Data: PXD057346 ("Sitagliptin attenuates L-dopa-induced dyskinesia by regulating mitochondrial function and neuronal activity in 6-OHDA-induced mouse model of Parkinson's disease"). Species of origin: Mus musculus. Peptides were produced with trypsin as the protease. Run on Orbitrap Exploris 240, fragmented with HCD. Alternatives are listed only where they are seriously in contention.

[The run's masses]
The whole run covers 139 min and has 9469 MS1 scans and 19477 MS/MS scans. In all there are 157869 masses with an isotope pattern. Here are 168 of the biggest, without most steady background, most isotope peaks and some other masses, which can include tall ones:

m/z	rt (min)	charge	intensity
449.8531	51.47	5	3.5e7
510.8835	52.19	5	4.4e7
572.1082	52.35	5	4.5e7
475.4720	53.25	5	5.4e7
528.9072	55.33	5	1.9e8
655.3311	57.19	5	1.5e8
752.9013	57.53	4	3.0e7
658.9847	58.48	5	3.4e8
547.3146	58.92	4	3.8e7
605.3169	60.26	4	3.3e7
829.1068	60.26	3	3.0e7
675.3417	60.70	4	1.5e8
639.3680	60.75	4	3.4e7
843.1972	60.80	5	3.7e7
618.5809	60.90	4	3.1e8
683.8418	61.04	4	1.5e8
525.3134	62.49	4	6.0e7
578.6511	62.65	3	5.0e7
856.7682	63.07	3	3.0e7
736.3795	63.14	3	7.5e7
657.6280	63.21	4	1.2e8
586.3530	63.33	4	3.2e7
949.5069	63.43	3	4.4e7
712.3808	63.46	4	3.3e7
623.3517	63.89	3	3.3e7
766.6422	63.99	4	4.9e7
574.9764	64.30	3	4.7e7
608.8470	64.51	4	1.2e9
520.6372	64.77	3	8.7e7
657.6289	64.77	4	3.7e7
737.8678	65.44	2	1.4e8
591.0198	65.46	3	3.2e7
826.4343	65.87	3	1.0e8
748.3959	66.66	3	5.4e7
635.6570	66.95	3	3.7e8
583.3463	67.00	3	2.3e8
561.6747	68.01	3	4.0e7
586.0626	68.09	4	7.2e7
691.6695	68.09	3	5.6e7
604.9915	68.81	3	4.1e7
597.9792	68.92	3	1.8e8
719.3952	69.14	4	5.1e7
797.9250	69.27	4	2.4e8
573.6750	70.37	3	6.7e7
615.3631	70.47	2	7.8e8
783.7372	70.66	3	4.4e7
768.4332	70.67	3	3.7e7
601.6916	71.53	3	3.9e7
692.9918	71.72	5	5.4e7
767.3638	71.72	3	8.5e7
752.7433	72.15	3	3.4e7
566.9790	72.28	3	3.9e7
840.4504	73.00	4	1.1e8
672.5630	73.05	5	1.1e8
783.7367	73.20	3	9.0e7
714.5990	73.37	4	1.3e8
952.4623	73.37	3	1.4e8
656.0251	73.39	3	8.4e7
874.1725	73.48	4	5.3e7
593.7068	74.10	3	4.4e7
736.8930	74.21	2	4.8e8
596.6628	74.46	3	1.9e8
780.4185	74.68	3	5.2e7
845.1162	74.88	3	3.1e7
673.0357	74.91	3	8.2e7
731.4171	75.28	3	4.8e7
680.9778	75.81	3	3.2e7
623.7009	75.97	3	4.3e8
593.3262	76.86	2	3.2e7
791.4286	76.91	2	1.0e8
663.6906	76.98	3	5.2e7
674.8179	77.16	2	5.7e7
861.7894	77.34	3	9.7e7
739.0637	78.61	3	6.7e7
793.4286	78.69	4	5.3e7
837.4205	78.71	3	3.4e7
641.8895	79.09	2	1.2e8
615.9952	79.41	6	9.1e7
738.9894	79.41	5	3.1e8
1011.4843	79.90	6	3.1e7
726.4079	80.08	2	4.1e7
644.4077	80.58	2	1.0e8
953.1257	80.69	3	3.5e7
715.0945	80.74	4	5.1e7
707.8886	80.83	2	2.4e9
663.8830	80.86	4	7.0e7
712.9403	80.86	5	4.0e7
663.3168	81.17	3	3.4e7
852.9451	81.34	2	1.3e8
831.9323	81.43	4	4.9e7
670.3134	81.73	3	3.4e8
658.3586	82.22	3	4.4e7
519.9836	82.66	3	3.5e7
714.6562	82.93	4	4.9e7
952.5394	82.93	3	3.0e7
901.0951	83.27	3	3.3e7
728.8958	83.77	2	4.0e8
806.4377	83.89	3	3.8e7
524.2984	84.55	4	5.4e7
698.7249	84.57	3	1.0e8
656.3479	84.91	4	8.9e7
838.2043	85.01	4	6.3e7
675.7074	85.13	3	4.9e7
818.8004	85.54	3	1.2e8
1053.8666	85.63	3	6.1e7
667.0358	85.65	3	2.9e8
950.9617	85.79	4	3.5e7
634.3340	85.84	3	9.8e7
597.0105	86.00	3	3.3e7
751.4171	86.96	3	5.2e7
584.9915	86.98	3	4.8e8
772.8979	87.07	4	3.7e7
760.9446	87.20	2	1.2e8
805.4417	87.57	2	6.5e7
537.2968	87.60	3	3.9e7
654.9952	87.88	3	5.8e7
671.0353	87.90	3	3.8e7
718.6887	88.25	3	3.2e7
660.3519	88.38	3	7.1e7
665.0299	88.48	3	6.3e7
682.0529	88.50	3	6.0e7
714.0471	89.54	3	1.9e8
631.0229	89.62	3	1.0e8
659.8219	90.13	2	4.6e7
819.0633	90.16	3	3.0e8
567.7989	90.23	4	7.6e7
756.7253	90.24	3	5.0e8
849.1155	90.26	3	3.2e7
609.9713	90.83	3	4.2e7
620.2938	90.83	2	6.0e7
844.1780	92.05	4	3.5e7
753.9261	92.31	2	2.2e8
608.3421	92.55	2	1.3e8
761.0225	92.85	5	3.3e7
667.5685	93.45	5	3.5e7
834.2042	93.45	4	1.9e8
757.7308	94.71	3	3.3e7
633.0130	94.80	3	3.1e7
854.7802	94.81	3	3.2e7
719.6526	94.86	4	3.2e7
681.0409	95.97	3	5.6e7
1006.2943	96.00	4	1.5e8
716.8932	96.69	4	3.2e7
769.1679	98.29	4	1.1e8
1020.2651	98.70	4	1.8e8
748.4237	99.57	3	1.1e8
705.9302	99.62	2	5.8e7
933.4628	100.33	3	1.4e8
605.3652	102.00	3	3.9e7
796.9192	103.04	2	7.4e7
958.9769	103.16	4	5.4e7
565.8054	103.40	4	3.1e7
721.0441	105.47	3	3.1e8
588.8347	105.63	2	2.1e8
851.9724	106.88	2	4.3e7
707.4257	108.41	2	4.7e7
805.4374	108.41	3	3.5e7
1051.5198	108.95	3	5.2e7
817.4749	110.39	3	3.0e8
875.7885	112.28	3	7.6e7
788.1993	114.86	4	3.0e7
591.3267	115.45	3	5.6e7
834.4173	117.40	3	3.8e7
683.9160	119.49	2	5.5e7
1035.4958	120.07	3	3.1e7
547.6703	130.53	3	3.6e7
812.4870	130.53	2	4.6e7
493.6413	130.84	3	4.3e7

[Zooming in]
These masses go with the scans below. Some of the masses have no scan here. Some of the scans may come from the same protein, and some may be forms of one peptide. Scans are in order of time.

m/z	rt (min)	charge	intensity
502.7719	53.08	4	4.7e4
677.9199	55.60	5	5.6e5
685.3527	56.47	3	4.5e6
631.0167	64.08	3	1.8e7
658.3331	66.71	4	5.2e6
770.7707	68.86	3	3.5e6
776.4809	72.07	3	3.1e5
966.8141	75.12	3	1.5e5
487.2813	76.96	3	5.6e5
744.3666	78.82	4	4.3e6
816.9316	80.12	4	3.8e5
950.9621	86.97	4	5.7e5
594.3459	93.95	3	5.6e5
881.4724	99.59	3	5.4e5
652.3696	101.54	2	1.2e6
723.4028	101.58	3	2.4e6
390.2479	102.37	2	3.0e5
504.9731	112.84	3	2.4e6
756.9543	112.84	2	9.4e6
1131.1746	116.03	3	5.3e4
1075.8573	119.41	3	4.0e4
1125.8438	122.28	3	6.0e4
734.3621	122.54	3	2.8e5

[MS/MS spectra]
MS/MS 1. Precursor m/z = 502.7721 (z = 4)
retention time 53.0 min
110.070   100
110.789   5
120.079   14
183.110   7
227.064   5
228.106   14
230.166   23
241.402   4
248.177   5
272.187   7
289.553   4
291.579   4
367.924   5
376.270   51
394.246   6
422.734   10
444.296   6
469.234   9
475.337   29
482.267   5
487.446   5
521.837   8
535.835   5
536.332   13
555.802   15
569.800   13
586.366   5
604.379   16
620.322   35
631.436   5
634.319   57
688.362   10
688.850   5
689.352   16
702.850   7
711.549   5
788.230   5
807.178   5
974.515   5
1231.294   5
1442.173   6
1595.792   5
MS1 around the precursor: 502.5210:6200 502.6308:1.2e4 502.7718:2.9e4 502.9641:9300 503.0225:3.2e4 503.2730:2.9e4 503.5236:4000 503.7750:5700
Matched peaks: 376.270 [y(1) +K[+229.1629]], 475.337 [y(2) +V], 604.379 [y(3) +E], 444.296 [b(2) +[+229.1629]-TL], 688.362 [b(4) +ED], 422.734 [b(5)^2 +R], 569.800 [b(7)^2 +FF], 634.319 [b(8)^2 +E], 702.850 [b(9)^2 +H], 586.366 [y(3)-H2O], 110.070 [imm. H], 120.079 [imm. F], 230.166 [intact tag]
Candidates:
1) [+229.1629]-TLEDRFFEHEVK[+229.1629] (confident, 99%)
Source protein: V-type proton ATPase subunit d 1 (Atp6v0d1, P51863)

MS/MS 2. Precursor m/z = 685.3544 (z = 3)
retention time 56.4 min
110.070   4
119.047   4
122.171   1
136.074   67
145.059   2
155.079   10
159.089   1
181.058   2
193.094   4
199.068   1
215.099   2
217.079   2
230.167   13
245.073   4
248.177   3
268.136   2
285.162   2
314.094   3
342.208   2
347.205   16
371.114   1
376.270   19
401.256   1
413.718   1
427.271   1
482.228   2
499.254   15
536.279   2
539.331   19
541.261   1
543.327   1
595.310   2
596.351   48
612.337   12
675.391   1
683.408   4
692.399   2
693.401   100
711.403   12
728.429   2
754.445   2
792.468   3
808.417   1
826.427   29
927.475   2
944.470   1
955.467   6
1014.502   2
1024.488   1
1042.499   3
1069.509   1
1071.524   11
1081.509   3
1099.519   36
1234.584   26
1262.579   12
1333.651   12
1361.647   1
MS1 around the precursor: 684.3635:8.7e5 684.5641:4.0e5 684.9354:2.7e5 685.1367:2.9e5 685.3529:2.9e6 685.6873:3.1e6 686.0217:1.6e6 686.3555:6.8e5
Matched peaks: 376.270 [y(1) +K[+229.1629]], 539.331 [y(2) +Y], 596.351 [y(3) +G], 693.401 [y(4) +P], 347.205 [y(4)^2], 792.468 [y(5) +V], 285.162 [b(3) +AGR], 499.254 [b(5) +VD], 612.337 [b(6) +L], 711.403 [b(7) +V], 826.427 [b(8) +D], 413.718 [b(8)^2], 955.467 [b(9) +E], 1042.499 [b(10) +S], 1099.519 [b(11) +G], 1262.579 [b(12) +Y], 1361.647 [b(13) +V], 675.391 [y(4)-H2O], 268.136 [b(3)-NH3], 482.228 [b(5)-NH3], 595.310 [b(6)-NH3], 808.417 [b(8)-H2O], 1024.488 [b(10)-H2O], 1081.509 [b(11)-H2O], 541.261 [b(11)-H2O^2], 683.408 [a(7)], 927.475 [a(9)], 1014.502 [a(10)], 1071.524 [a(11)], 1234.584 [a(12)], 1333.651 [a(13)], 145.059 [int. SG], 155.079 [int. PG], 199.068 [int. ES-H2O], 215.099 [int. VD], 217.079 [int. ES], 245.073 [int. DE], 136.074 [imm. Y], 230.167 [intact tag]
Candidates:
1) AGRVDLVDESGYVPGYK[+229.1629] (confident, 99%)
Source protein: Tubulin polymerization-promoting protein (Tppp, Q7TQD2)

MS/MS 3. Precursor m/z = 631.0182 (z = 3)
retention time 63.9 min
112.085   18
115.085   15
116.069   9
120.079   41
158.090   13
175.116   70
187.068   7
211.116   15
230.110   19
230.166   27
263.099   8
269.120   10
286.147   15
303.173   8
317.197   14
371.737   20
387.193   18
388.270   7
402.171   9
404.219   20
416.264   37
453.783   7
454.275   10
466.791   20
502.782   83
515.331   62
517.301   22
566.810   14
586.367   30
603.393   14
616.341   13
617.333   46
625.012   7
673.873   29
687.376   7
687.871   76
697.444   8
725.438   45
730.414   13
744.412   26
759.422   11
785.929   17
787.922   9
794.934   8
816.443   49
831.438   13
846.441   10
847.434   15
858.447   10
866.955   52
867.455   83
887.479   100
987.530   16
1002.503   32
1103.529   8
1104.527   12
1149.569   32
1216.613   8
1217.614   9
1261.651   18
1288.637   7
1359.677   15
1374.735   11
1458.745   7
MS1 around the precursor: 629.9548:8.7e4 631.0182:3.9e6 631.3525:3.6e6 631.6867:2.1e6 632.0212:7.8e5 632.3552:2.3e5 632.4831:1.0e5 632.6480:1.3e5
Matched peaks: 175.116 [y(1) +R], 303.173 [y(2) +Q], 404.219 [y(3) +T], 517.301 [y(4) +I], 759.422 [y(6) +EL], 816.443 [y(7) +G], 887.479 [y(8) +A], 1002.503 [y(9) +D], 1149.569 [y(10) +F], 787.922 [y(14)^2], 317.197 [b(1) +[+229.1629]-S], 416.264 [b(2) +V], 515.331 [b(3) +V], 586.367 [b(4) +A], 371.737 [b(5)^2 +R], 502.782 [b(7)^2 +FD], 566.810 [b(9)^2 +AG], 1261.651 [b(10) +E], 1374.735 [b(11) +L], 687.871 [b(11)^2], 744.412 [b(12)^2 +I], 794.934 [b(13)^2 +T], 158.090 [y(1)-NH3], 286.147 [y(2)-NH3], 387.193 [y(3)-NH3], 1288.637 [y(11)-NH3], 1359.677 [y(12)-NH3], 1458.745 [y(13)-NH3], 725.438 [b(5)-NH3], 987.530 [b(7)-NH3], 785.929 [b(13)-H2O^2], 388.270 [a(2)], 625.012 [p-H2O^3], 187.068 [int. DA], 230.110 [int. TQ], 263.099 [int. FD], 112.085 [imm. R-NH3], 120.079 [imm. F], 230.166 [intact tag]
Candidates:
1) [+229.1629]-SVVARFDAGELITQR (confident, 99%)
Source protein: Prohibitin 1 (Phb1, P67778)

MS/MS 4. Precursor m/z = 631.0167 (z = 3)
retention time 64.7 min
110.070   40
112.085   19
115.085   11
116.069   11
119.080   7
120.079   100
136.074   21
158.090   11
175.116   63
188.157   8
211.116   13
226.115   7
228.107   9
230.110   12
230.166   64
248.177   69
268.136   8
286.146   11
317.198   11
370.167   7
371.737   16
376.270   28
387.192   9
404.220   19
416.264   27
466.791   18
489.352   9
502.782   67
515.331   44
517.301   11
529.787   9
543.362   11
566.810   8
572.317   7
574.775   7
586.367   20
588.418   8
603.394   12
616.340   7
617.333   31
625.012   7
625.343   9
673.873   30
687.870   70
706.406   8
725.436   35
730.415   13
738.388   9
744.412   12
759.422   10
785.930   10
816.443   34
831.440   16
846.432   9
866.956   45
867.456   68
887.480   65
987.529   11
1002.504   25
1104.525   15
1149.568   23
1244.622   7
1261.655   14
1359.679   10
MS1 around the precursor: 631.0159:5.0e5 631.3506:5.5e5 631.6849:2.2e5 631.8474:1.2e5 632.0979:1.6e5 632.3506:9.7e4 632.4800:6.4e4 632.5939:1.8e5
The same precursor as scan 3. Shared peaks include that scan's y(1), y(3), y(4), y(6), y(7), y(8), y(9) and y(10).
Matched peaks: 175.116 [y(1) +R], 404.220 [y(3) +TQ], 517.301 [y(4) +I], 759.422 [y(6) +EL], 816.443 [y(7) +G], 887.480 [y(8) +A], 1002.504 [y(9) +D], 1149.568 [y(10) +F], 738.388 [y(13)^2 +VAR], 317.198 [b(1) +[+229.1629]-S], 416.264 [b(2) +V], 515.331 [b(3) +V], 586.367 [b(4) +A], 371.737 [b(5)^2 +R], 502.782 [b(7)^2 +FD], 566.810 [b(9)^2 +AG], 1261.655 [b(10) +E], 687.870 [b(11)^2 +L], 744.412 [b(12)^2 +I], 158.090 [y(1)-NH3], 286.146 [y(2)-NH3], 387.192 [y(3)-NH3], 1359.679 [y(12)-NH3], 725.436 [b(5)-NH3], 987.529 [b(7)-NH3], 529.787 [b(8)-NH3^2], 1244.622 [b(10)-NH3], 785.930 [b(13)-H2O^2], 625.012 [p-H2O^3], 625.343 [p-NH3^3], 230.110 [int. TQ], 112.085 [imm. R-NH3], 120.079 [imm. F], 230.166 [intact tag]
Candidates:
1) [+229.1629]-SVVARFDAGELITQR (confident, 99%)
Source protein: Prohibitin 1 (Phb1, P67778)

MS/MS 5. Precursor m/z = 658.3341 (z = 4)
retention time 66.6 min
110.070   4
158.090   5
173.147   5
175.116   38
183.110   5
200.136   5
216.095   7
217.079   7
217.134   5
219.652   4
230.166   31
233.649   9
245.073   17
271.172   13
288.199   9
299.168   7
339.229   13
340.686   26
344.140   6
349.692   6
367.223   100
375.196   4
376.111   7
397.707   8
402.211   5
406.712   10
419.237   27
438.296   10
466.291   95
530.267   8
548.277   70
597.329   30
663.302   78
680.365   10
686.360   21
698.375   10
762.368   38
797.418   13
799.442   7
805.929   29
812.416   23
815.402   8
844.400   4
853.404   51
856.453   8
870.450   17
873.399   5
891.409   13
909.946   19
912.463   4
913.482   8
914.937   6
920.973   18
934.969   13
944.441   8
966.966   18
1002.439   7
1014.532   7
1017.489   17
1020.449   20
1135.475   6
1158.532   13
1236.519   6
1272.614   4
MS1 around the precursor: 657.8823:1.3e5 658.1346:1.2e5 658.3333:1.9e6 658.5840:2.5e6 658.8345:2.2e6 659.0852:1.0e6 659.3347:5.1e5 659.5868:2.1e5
Matched peaks: no ion series assigned
Candidates: unassigned

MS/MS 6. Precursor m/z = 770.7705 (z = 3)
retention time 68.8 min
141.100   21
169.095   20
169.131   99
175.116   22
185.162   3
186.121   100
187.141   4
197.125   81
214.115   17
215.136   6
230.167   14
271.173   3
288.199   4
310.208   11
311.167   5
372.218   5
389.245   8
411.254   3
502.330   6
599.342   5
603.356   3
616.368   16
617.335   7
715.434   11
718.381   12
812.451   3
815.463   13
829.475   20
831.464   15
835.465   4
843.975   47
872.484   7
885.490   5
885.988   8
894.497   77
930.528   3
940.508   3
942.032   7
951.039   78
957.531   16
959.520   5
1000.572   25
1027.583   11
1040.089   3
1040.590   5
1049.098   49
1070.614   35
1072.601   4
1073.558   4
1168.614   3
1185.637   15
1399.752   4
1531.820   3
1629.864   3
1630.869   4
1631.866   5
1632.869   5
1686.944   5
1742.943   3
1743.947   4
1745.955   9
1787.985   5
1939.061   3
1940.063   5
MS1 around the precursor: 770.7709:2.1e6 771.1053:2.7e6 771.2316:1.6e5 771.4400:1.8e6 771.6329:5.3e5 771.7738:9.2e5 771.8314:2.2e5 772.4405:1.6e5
Matched peaks: 175.116 [y(1) +R], 288.199 [y(2) +L], 389.245 [y(3) +T], 502.330 [y(4) +I], 616.368 [y(5) +N], 715.434 [y(6) +V], 829.475 [y(7) +N], 957.531 [y(8) +Q], 1070.614 [y(9) +L], 1185.637 [y(10) +D], 815.463 [y(12)^2 +SK[+229.1629]], 1686.944 [y(13) +G], 843.975 [y(13)^2], 1787.985 [y(14) +T], 894.497 [y(14)^2], 951.039 [y(15)^2 +I], 1000.572 [y(16)^2 +V], 1049.098 [y(17)^2 +P], 214.115 [b(2) +NV], 311.167 [b(3) +P], 271.173 [y(2)-NH3], 372.218 [y(3)-NH3], 599.342 [y(5)-NH3], 812.451 [y(7)-NH3], 940.508 [y(8)-NH3], 1168.614 [y(10)-NH3], 835.465 [y(13)-NH3^2], 885.490 [y(14)-H2O^2], 885.988 [y(14)-NH3^2], 942.032 [y(15)-H2O^2], 1040.089 [y(17)-H2O^2], 1040.590 [y(17)-NH3^2], 186.121 [a(2)], 169.131 [int. VP-CO], 187.141 [int. IT-CO], 197.125 [int. VP], 215.136 [int. IT], 310.208 [int. PVI], 411.254 [int. PVIT], 603.356 [int. TGSK[+229.1629]], 617.335 [int. GSK[+229.1629]D], 230.167 [intact tag]
Candidates:
1) NVPVITGSK[+229.1629]DLQNVNITLR (confident, 99%)
Source protein: Prohibitin 1 (Phb1, P67778)

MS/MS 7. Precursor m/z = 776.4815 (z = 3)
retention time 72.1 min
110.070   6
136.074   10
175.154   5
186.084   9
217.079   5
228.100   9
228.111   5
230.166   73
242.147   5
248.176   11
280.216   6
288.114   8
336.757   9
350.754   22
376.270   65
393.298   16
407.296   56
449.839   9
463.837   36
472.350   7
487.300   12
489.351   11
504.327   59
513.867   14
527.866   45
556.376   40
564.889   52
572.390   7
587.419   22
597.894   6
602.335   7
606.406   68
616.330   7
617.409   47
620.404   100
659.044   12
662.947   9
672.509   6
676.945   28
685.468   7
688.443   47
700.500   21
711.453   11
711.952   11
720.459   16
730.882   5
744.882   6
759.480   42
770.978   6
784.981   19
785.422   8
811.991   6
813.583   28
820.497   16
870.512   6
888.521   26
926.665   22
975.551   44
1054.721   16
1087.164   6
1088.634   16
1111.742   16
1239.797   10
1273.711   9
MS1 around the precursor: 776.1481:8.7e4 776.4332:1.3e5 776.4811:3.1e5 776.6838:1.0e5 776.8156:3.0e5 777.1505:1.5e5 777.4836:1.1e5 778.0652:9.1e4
Matched peaks: 376.270 [y(1) +K[+229.1629]], 504.327 [y(2) +Q], 617.409 [y(3) +L], 688.443 [y(4) +A], 759.480 [y(5) +A], 888.521 [y(6) +E], 975.551 [y(7) +S], 1088.634 [y(8) +L], 1273.711 [y(10) +GQ], 587.419 [b(1) +[+229.1629]-K[+229.1629]], 700.500 [b(2) +L], 350.754 [b(2)^2], 813.583 [b(3) +I], 407.296 [b(3)^2], 926.665 [b(4) +L], 463.837 [b(4)^2], 1054.721 [b(5) +Q], 527.866 [b(5)^2], 1111.742 [b(6) +G], 556.376 [b(6)^2], 1239.797 [b(7) +Q], 620.404 [b(7)^2], 676.945 [b(8)^2 +L], 720.459 [b(9)^2 +S], 784.981 [b(10)^2 +E], 820.497 [b(11)^2 +A], 487.300 [y(2)-NH3], 870.512 [y(6)-H2O], 711.453 [b(9)-H2O^2], 711.952 [b(9)-NH3^2], 811.991 [b(11)-NH3^2], 672.509 [a(2)], 186.084 [int. QG], 217.079 [int. SE], 242.147 [int. LQ], 288.114 [int. SEA], 230.166 [intact tag]
Candidates:
1) [+229.1629]-K[+229.1629]LILQGQLSEAALQK[+229.1629] (confident, 99%)
Source protein: Ganglioside-induced differentiation-associated protein 2 (Gdap2, Q9DBL2)

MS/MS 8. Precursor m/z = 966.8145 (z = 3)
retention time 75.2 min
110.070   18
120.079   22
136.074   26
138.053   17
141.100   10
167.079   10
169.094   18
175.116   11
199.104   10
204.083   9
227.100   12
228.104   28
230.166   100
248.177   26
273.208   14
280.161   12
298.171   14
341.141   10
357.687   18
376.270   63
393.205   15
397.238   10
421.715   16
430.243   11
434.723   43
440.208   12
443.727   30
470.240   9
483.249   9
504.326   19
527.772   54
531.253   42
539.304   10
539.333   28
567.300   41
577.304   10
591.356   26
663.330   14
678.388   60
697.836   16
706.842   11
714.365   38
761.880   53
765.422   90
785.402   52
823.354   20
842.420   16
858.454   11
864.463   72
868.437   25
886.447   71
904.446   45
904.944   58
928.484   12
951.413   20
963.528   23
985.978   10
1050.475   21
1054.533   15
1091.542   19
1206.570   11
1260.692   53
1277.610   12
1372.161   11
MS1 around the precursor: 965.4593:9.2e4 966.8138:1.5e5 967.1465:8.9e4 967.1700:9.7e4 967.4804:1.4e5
Matched peaks: 376.270 [y(1) +K[+229.1629]], 539.333 [y(2) +Y], 765.422 [y(4) +PE], 928.484 [y(5) +Y], 1091.542 [y(6) +Y], 1206.570 [y(7) +D], 1277.610 [y(8) +A], 531.253 [b(3) +[+229.1629]-ADD], 823.354 [b(5) +YE], 951.413 [b(6) +Q], 1050.475 [b(7) +V], 761.880 [b(9)^2 +K[+229.1629]N[+0.9840]], 904.446 [b(12)^2 +VAD], 985.978 [b(13)^2 +Y], 273.208 [a(1)], 136.074 [imm. Y], 230.166 [intact tag], 904.944 [b(12)^2 13C]
Candidates:
1) [+229.1629]-ADDYEQVK[+229.1629]N[+0.9840]VADYYPEYK[+229.1629] (confident, 99%)
Source protein: V-type proton ATPase subunit d 1 (Atp6v0d1, P51863)

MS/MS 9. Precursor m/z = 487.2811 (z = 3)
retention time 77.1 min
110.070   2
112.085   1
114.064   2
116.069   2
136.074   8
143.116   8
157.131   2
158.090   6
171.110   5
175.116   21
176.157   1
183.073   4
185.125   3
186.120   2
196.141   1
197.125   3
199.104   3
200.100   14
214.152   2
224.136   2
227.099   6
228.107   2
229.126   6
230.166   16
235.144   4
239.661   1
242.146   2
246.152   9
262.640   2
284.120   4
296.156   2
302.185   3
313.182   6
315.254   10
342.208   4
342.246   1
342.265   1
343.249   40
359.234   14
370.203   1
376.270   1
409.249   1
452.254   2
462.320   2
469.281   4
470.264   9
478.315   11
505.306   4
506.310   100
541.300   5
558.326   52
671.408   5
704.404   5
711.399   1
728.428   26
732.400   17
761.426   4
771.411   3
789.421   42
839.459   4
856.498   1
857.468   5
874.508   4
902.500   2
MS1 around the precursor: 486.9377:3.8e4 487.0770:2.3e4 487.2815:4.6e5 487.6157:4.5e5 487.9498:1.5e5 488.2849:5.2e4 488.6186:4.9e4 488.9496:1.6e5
Matched peaks: 175.116 [y(1) +R], 246.152 [y(2) +A], 359.234 [y(3) +L], 558.326 [y(5) +AQ], 671.408 [y(6) +L], 728.428 [y(7) +G], 857.468 [y(8) +E], 343.249 [b(1) +[+229.1629]-L], 506.310 [b(2) +Y], 732.400 [b(4) +PE], 789.421 [b(5) +G], 902.500 [b(6) +L], 158.090 [y(1)-NH3], 229.126 [y(2)-NH3], 342.208 [y(3)-NH3], 469.281 [y(4)-H2O], 470.264 [y(4)-NH3], 541.300 [y(5)-NH3], 711.399 [y(7)-NH3], 839.459 [y(8)-H2O], 771.411 [b(5)-H2O], 315.254 [a(1)], 478.315 [a(2)], 704.404 [a(4)], 761.426 [a(5)], 874.508 [a(6)], 143.116 [int. GL-CO], 157.131 [int. LA-CO], 171.110 [int. GL], 185.125 [int. LA], 199.104 [int. PE-CO], 200.100 [int. AQ], 214.152 [int. QL-CO], 227.099 [int. PE], 242.146 [int. QL], 284.120 [int. PEG], 313.182 [int. LAQ], 370.203 [int. GLAQ], 112.085 [imm. R-NH3], 136.074 [imm. Y], 230.166 [intact tag]
Candidates:
1) [+229.1629]-LYPEGLAQLAR (confident, 99%)
Source protein: V-type proton ATPase subunit d 1 (Atp6v0d1, P51863)

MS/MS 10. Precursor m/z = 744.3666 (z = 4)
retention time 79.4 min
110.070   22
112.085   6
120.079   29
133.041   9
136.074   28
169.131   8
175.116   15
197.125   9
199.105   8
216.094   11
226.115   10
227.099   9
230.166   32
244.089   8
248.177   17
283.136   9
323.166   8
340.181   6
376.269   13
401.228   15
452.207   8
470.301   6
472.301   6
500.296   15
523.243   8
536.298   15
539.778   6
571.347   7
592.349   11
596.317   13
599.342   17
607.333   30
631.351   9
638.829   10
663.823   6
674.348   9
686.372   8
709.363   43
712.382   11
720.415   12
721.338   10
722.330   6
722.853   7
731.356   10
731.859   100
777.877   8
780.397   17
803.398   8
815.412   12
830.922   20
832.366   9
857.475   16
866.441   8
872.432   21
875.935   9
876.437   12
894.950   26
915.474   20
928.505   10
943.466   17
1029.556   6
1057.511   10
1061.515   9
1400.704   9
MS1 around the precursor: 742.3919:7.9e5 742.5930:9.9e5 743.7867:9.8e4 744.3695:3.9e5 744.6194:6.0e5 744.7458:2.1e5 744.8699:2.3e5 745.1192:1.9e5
Matched peaks: 175.116 [y(1) +R], 539.778 [y(9)^2], 596.317 [y(10)^2 +L], 709.363 [y(12)^2 +PE], 780.397 [y(14)^2 +AA], 830.922 [y(15)^2 +T], 866.441 [y(16)^2 +A], 894.950 [y(17)^2 +G], 470.301 [b(4)], 599.342 [b(5) +E], 686.372 [b(6) +S], 815.412 [b(7) +E], 872.432 [b(8) +G], 943.466 [b(9) +A], 1057.511 [b(10) +N], 1061.515 [y(9)-NH3], 1400.704 [y(12)-NH3], 571.347 [a(5)], 915.474 [a(9)], 340.181 [int. PEL], 112.085 [imm. R-NH3], 120.079 [imm. F]
Candidates:
1) RLSLESEGANEGATAAPELSALEEAFRR (confident, 99%)
Source protein: Tubulin polymerization-promoting protein (Tppp, Q7TQD2)

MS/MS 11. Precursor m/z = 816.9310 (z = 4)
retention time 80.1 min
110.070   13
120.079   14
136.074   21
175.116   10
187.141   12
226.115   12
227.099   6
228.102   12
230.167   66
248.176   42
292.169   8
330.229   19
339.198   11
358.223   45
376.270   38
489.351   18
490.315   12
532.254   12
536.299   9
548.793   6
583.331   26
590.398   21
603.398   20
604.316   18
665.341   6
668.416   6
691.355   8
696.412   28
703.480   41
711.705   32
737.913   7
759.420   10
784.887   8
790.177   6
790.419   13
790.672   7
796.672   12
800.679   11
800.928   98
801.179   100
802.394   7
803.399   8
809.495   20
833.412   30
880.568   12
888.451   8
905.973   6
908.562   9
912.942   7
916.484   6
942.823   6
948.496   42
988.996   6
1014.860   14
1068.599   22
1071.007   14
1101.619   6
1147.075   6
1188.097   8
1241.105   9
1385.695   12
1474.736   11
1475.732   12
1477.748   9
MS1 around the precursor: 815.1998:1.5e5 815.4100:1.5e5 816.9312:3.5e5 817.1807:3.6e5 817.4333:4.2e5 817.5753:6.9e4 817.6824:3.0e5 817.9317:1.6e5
Matched peaks: 376.270 [y(1) +K[+229.1629]], 489.351 [y(2) +I], 590.398 [y(3) +T], 703.480 [y(4) +L], 1068.599 [y(7) +SYD], 905.973 [y(12)^2], 604.316 [y(12)^3], 358.223 [b(1) +[+229.1629]-Q], 583.331 [b(3) +PQ], 696.412 [b(4) +L], 809.495 [b(5) +I], 908.562 [b(6) +V], 948.496 [b(14)^2], 330.229 [a(1)], 668.416 [a(4)], 880.568 [a(6)], 800.928 [p-CH4SO^4], 339.198 [int. PQL], 136.074 [imm. Y], 230.167 [intact tag], 801.179 [p-CH4SO^4 13C]
Candidates:
1) [+229.1629]-QPQLIVM[+15.9949]GNLDRERWDSYDLTIK[+229.1629] (confident, 99%)
Source protein: Protocadherin 1 (Pcdh1, F7BJK1)

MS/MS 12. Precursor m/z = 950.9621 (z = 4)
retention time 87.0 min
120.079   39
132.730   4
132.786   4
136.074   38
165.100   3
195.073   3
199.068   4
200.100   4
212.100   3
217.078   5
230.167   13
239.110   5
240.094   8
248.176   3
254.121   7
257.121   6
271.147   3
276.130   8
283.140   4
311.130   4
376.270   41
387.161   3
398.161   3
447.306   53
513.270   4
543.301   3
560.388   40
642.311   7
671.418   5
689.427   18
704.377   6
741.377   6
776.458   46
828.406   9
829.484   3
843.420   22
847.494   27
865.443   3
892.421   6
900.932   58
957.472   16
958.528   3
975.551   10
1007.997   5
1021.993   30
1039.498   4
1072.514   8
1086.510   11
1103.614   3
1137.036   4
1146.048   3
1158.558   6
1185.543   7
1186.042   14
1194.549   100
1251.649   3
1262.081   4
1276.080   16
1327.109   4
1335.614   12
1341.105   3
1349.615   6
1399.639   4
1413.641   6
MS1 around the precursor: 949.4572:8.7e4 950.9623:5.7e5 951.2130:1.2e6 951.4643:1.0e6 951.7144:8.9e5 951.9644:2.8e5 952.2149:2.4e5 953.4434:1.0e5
Matched peaks: no ion series assigned
Candidates: no peptide assigned

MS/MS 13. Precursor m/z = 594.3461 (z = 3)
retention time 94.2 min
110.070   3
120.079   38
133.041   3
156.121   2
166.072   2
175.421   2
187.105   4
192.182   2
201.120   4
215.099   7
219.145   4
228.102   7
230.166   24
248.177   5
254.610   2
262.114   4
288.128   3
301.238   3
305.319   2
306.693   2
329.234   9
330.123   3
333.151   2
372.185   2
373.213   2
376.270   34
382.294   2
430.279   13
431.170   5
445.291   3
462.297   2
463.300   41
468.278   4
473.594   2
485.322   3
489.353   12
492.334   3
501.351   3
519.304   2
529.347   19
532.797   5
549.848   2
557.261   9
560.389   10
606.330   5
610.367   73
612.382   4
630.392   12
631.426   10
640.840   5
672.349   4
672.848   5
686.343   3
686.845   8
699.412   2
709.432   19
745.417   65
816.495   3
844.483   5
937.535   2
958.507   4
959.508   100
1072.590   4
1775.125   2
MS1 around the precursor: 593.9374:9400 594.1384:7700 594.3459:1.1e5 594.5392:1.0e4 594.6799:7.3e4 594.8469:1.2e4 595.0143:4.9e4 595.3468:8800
Matched peaks: 376.270 [y(1) +K[+229.1629]], 463.300 [y(2) +S], 610.367 [y(3) +F], 709.432 [y(4) +V], 937.535 [y(6) +DI], 329.234 [b(1) +[+229.1629]-V], 430.279 [b(2) +T], 529.347 [b(3) +V], 630.392 [b(4) +T], 745.417 [b(5) +D], 844.483 [b(6) +V], 959.508 [b(7) +D], 1072.590 [b(8) +I], 445.291 [y(2)-H2O], 612.382 [b(4)-H2O], 301.238 [a(1)], 501.351 [a(3)], 816.495 [a(6)], 187.105 [int. DV-CO], 201.120 [int. TV], 215.099 [int. DV], 330.123 [int. DVD], 431.170 [int. TDVD], 120.079 [imm. F], 230.166 [intact tag]
Candidates:
1) [+229.1629]-VTVTDVDIVFSK[+229.1629] (confident, 99%)
Source protein: Tubulin polymerization-promoting protein (Tppp, Q7TQD2)

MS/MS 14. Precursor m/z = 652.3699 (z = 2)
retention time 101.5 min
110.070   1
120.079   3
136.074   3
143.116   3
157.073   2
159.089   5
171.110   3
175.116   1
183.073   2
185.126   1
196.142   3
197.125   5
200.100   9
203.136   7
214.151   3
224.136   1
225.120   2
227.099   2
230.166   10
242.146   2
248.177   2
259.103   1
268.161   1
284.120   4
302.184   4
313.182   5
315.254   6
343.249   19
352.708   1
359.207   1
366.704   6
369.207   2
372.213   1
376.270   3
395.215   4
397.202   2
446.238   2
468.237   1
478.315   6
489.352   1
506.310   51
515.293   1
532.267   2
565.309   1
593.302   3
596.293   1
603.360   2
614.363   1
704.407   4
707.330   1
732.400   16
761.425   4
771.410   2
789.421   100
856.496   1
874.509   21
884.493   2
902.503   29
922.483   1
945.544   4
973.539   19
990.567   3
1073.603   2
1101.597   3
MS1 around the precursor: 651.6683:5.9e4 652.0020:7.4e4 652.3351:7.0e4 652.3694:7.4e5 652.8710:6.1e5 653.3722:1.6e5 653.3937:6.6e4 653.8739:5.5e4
Against scan 9, the neutral mass is about 156.10 Da lighter. Recurring here: that scan's b(1), b(2), b(4), b(5) and b(6). Moved by the same mass: scan 9's y(3) to 203.136 (y(2) here).
Matched peaks: 203.136 [y(2) +LA], 343.249 [b(1) +[+229.1629]-L], 506.310 [b(2) +Y], 603.360 [b(3) +P], 732.400 [b(4) +E], 789.421 [b(5) +G], 902.503 [b(6) +L], 973.539 [b(7) +A], 1101.597 [b(8) +Q], 185.126 [y(2)-H2O], 313.182 [y(3)-H2O], 771.410 [b(5)-H2O], 884.493 [b(6)-H2O], 315.254 [a(1)], 478.315 [a(2)], 704.407 [a(4)], 761.425 [a(5)], 874.509 [a(6)], 945.544 [a(7)], 1073.603 [a(8)], 143.116 [int. GL-CO], 171.110 [int. GL], 200.100 [int. AQ], 214.151 [int. QL-CO], 227.099 [int. PE], 242.146 [int. QL], 284.120 [int. PEG], 397.202 [int. PEGL], 468.237 [int. PEGLA], 596.293 [int. PEGLAQ], 136.074 [imm. Y], 230.166 [intact tag]
Candidates:
1) [+229.1629]-LYPEGLAQLA (confident, 99%)
Source protein: V-type proton ATPase subunit d 1 (Atp6v0d1, P51863)

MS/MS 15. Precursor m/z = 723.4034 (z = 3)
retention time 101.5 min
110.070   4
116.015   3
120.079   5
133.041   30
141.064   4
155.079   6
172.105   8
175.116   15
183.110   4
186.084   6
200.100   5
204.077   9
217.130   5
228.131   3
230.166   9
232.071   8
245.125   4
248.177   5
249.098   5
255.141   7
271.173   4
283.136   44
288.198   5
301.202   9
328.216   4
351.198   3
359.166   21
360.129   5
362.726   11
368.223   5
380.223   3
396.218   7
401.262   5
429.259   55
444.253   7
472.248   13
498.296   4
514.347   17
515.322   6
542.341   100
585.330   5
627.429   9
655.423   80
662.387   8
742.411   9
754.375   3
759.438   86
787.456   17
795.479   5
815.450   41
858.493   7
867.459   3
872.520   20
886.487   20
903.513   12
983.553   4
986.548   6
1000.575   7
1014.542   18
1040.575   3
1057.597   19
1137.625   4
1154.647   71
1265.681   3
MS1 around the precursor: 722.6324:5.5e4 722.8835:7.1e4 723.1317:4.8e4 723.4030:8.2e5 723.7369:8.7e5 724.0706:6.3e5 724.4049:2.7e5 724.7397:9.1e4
Matched peaks: 175.116 [y(1) +R], 288.198 [y(2) +I], 515.322 [y(4) +NI], 662.387 [y(5) +F], 759.438 [y(6) +P], 380.223 [y(6)^2], 872.520 [y(7) +L], 1000.575 [y(8) +Q], 1057.597 [y(9) +G], 1154.647 [y(10) +P], 301.202 [b(1) +[+229.1629]-A], 429.259 [b(2) +Q], 542.341 [b(3) +L], 655.423 [b(4) +L], 815.450 [b(5) +C[+57.0215]], 886.487 [b(6) +A], 1014.542 [b(7) +Q], 271.173 [y(2)-NH3], 498.296 [y(4)-NH3], 742.411 [y(6)-NH3], 983.553 [y(8)-NH3], 1040.575 [y(9)-NH3], 1137.625 [y(10)-NH3], 1265.681 [y(11)-NH3], 401.262 [a(2)], 514.347 [a(3)], 627.429 [a(4)], 787.456 [a(5)], 858.493 [a(6)], 986.548 [a(7)], 155.079 [int. PG], 172.105 [int. AQ-CO], 186.084 [int. GQ], 200.100 [int. AQ], 204.077 [int. C[+57.0215]A-CO], 217.130 [int. PF-CO], 228.131 [int. NI], 232.071 [int. C[+57.0215]A], 245.125 [int. PF], 283.136 [int. QPG], 359.166 [int. PFN], 360.129 [int. C[+57.0215]AQ], 396.218 [int. PGQL], 472.248 [int. LPFN], 585.330 [int. PFNII], 120.079 [imm. F], 133.041 [imm. C(cam)], 230.166 [intact tag]
Candidates:
1) [+229.1629]-AQLLC[+57.0215]AQPGQLPFNIIR (confident, 99%)
Source protein: Semaphorin-4A (Sema4a, Q62178)

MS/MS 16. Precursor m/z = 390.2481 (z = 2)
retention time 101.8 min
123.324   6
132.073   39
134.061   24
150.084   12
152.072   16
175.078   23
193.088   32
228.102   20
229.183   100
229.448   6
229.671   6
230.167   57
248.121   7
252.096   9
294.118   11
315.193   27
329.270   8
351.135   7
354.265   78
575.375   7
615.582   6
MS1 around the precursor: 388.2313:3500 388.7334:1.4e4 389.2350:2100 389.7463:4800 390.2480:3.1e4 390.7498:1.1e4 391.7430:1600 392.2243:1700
Matched peaks: no ion series assigned
Candidates: none found

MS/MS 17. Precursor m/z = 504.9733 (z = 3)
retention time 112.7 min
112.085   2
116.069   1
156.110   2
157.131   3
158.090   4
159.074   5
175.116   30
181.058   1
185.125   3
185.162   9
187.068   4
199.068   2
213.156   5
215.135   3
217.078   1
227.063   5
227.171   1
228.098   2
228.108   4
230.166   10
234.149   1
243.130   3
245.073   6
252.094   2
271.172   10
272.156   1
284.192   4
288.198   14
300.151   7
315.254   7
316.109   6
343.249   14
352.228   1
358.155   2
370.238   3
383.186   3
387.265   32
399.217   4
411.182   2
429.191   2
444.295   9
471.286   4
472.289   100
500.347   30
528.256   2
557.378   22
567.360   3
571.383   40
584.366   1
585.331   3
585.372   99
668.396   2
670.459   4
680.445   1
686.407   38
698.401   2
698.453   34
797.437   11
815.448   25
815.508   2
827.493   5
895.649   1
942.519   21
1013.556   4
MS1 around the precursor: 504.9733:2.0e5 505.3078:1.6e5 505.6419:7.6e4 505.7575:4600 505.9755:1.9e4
Matched peaks: 175.116 [y(1) +R], 288.198 [y(2) +L], 387.265 [y(3) +V], 500.347 [y(4) +L], 571.383 [y(5) +A], 686.407 [y(6) +D], 815.448 [y(7) +E], 343.249 [b(1) +[+229.1629]-I], 472.289 [b(2) +E], 585.372 [b(3) +L], 698.453 [b(4) +L], 827.493 [b(5) +E], 942.519 [b(6) +D], 1013.556 [b(7) +A], 158.090 [y(1)-NH3], 271.172 [y(2)-NH3], 370.238 [y(3)-NH3], 668.396 [y(6)-H2O], 797.437 [y(7)-H2O], 567.360 [b(3)-H2O], 680.445 [b(4)-H2O], 315.254 [a(1)], 444.295 [a(2)], 557.378 [a(3)], 670.459 [a(4)], 157.131 [int. AL-CO], 159.074 [int. DA-CO], 185.125 [int. AL], 185.162 [int. LV-CO], 187.068 [int. DA], 213.156 [int. LV], 215.135 [int. EL-CO], 217.078 [int. ED-CO], 227.063 [int. ED-H2O], 227.171 [int. LL], 243.130 [int. EL], 245.073 [int. ED], 284.192 [int. ALV], 300.151 [int. DAL], 316.109 [int. EDA], 358.155 [int. LED], 399.217 [int. DALV], 429.191 [int. LEDA], 112.085 [imm. R-NH3], 230.166 [intact tag]
Candidates:
1) [+229.1629]-IELLEDALVLR (confident, 99%)
Source protein: Synaptosomal-associated protein 47 (Snap47, Q8R570)

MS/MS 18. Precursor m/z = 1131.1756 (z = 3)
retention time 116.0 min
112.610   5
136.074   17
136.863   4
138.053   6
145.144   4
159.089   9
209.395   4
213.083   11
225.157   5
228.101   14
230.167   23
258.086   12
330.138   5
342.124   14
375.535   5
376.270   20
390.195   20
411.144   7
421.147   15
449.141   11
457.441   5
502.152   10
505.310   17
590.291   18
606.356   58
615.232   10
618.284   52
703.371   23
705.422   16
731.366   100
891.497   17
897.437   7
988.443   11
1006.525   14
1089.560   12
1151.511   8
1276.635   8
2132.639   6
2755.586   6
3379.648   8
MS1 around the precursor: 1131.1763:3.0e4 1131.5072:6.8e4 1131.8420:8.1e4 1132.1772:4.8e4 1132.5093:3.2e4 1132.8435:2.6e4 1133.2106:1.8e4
Matched peaks: 376.270 [y(1) +K[+229.1629]], 505.310 [y(2) +E], 606.356 [y(3) +T], 705.422 [y(4) +V], 891.497 [y(5) +W], 1006.525 [y(6) +D], 390.195 [b(1) +[+229.1629]-C[+57.0215]], 618.284 [b(3) +PM], 731.366 [b(4) +I], 988.443 [b(6) +PC[+57.0215]], 1151.511 [b(7) +Y], 1089.560 [y(7)-CH4SO], 590.291 [a(3)], 703.371 [a(4)], 213.083 [int. PD], 258.086 [int. PC[+57.0215]], 342.124 [int. PDE], 421.147 [int. PC[+57.0215]Y], 449.141 [int. WM[+15.9949]D], 502.152 [int. PDEC[+57.0215]], 615.232 [int. PDEC[+57.0215]L], 136.074 [imm. Y], 159.089 [imm. W], 230.167 [intact tag]
Candidates:
1) [+229.1629]-C[+57.0215]PMIPC[+57.0215]YISSPDEC[+57.0215]LWM[+15.9949]DWVTEK[+229.1629] (confident, 99%)
Source protein: Metalloproteinase inhibitor 2 (Timp2, P25785)

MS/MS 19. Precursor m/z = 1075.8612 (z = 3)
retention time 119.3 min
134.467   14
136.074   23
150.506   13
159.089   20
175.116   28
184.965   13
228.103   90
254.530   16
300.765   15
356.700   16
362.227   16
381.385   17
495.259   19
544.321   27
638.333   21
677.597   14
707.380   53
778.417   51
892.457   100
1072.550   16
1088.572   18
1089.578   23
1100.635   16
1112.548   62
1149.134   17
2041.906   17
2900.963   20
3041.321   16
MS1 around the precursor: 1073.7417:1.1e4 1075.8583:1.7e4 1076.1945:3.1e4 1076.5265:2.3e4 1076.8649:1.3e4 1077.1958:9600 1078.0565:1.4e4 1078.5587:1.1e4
Matched peaks: 175.116 [y(1) +R], 1112.548 [y(10)], 544.321 [b(4)], 707.380 [b(5) +Y], 778.417 [b(6) +A], 892.457 [b(7) +N], 1088.572 [b(9) +PV], 136.074 [imm. Y], 159.089 [imm. W], 1089.578 [b(9) 13C]
Candidates:
1) [+229.1629]-ATAAYANPVWTALFDYEPNGQDELALR (probable, 90%)
Source protein: Mitogen-activated protein kinase kinase kinase 11 (Map3k11, Q80XI6)

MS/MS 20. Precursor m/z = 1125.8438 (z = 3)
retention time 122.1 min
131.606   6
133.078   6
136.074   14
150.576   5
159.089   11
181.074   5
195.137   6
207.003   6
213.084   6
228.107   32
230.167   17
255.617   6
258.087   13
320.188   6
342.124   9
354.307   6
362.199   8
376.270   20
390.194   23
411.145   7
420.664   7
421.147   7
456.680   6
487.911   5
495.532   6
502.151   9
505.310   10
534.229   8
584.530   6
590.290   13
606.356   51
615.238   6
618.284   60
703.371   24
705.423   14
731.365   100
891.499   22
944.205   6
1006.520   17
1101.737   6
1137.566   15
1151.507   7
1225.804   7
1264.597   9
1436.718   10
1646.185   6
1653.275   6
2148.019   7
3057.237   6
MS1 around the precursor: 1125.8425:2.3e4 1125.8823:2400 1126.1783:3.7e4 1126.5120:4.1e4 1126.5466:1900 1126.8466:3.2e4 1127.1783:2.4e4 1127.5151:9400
Against scan 18, the neutral mass is about 16.00 Da lighter. Shared peaks include scan 18's b(4), b(7), y(1), y(2), y(3), y(4), y(5) and y(6).
Matched peaks: 376.270 [y(1) +K[+229.1629]], 505.310 [y(2) +E], 606.356 [y(3) +T], 705.423 [y(4) +V], 891.499 [y(5) +W], 1006.520 [y(6) +D], 1137.566 [y(7) +M], 1436.718 [y(9) +LW], 390.194 [b(1) +[+229.1629]-C[+57.0215]], 618.284 [b(3) +PM], 731.365 [b(4) +I], 1151.507 [b(7) +PC[+57.0215]Y], 1264.597 [b(8) +I], 362.199 [a(1)], 590.290 [a(3)], 703.371 [a(4)], 213.084 [int. PD], 258.087 [int. PC[+57.0215]], 342.124 [int. PDE], 421.147 [int. PC[+57.0215]Y], 502.151 [int. PDEC[+57.0215]], 534.229 [int. IPC[+57.0215]Y], 615.238 [int. PDEC[+57.0215]L], 136.074 [imm. Y], 159.089 [imm. W], 230.167 [intact tag]
Candidates:
1) [+229.1629]-C[+57.0215]PMIPC[+57.0215]YISSPDEC[+57.0215]LWMDWVTEK[+229.1629] (confident, 99%)
Source protein: Metalloproteinase inhibitor 2 (Timp2, P25785)

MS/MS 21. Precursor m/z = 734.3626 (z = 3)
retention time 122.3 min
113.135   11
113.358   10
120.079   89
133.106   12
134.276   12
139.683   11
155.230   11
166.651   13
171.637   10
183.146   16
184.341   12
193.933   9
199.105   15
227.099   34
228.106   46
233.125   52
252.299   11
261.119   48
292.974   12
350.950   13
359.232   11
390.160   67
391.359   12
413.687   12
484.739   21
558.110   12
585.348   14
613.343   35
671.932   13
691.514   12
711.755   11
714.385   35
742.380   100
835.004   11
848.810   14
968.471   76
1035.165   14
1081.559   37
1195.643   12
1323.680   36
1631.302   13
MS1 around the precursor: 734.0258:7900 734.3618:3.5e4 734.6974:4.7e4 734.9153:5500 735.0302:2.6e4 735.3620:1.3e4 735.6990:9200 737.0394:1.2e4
Matched peaks: no ion series assigned
Candidates: unassigned

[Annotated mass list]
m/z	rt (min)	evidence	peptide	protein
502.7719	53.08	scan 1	[+229.1629]-TLEDRFFEHEVK[+229.1629]	Atp6v0d1
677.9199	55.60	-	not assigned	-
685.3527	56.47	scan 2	AGRVDLVDESGYVPGYK[+229.1629]	Tppp
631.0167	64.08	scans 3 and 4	[+229.1629]-SVVARFDAGELITQR	Phb1
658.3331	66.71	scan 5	not assigned	-
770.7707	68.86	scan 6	NVPVITGSK[+229.1629]DLQNVNITLR	Phb1
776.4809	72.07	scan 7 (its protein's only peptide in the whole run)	[+229.1629]-K[+229.1629]LILQGQLSEAALQK[+229.1629]	Gdap2 (rests on one peptide)
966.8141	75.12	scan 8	[+229.1629]-ADDYEQVK[+229.1629]N[+0.9840]VADYYPEYK[+229.1629]	Atp6v0d1
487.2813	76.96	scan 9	[+229.1629]-LYPEGLAQLAR	Atp6v0d1
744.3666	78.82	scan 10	RLSLESEGANEGATAAPELSALEEAFRR	Tppp
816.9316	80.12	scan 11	[+229.1629]-QPQLIVM[+15.9949]GNLDRERWDSYDLTIK[+229.1629]	Pcdh1
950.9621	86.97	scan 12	not assigned	-
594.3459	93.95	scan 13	[+229.1629]-VTVTDVDIVFSK[+229.1629]	Tppp
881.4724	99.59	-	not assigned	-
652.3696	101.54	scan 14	[+229.1629]-LYPEGLAQLA	Atp6v0d1
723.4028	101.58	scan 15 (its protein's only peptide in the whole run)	[+229.1629]-AQLLC[+57.0215]AQPGQLPFNIIR	Sema4a (rests on one peptide)
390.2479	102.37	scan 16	not assigned	-
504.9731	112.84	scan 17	[+229.1629]-IELLEDALVLR	Snap47
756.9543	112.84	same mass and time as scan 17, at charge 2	[+229.1629]-IELLEDALVLR	Snap47
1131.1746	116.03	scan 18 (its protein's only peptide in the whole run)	[+229.1629]-C[+57.0215]PMIPC[+57.0215]YISSPDEC[+57.0215]LWM[+15.9949]DWVTEK[+229.1629]	Timp2 (rests on one peptide)
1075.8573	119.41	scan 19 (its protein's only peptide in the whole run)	[+229.1629]-ATAAYANPVWTALFDYEPNGQDELALR	Map3k11 (rests on one peptide)
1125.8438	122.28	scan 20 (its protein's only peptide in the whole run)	[+229.1629]-C[+57.0215]PMIPC[+57.0215]YISSPDEC[+57.0215]LWMDWVTEK[+229.1629]	Timp2 (rests on one peptide)
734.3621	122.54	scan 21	not assigned	-

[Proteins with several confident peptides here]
- Scans 1, 8, 9 and 14: 4 peptides of V-type proton ATPase subunit d 1 (Atp6v0d1, P51863). These scans cover residues 247-275 and 289-300 of its 351 residues.
- Scans 2, 10 and 13: 3 peptides of Tubulin polymerization-promoting protein (Tppp, Q7TQD2). These scans cover residues 29-56, 90-101 and 189-205 of its 218 residues.
- Scans 3, 4 and 6: 2 peptides of Prohibitin 1 (Phb1, P67778). These scans cover residues 75-93 and 129-143 of its 272 residues.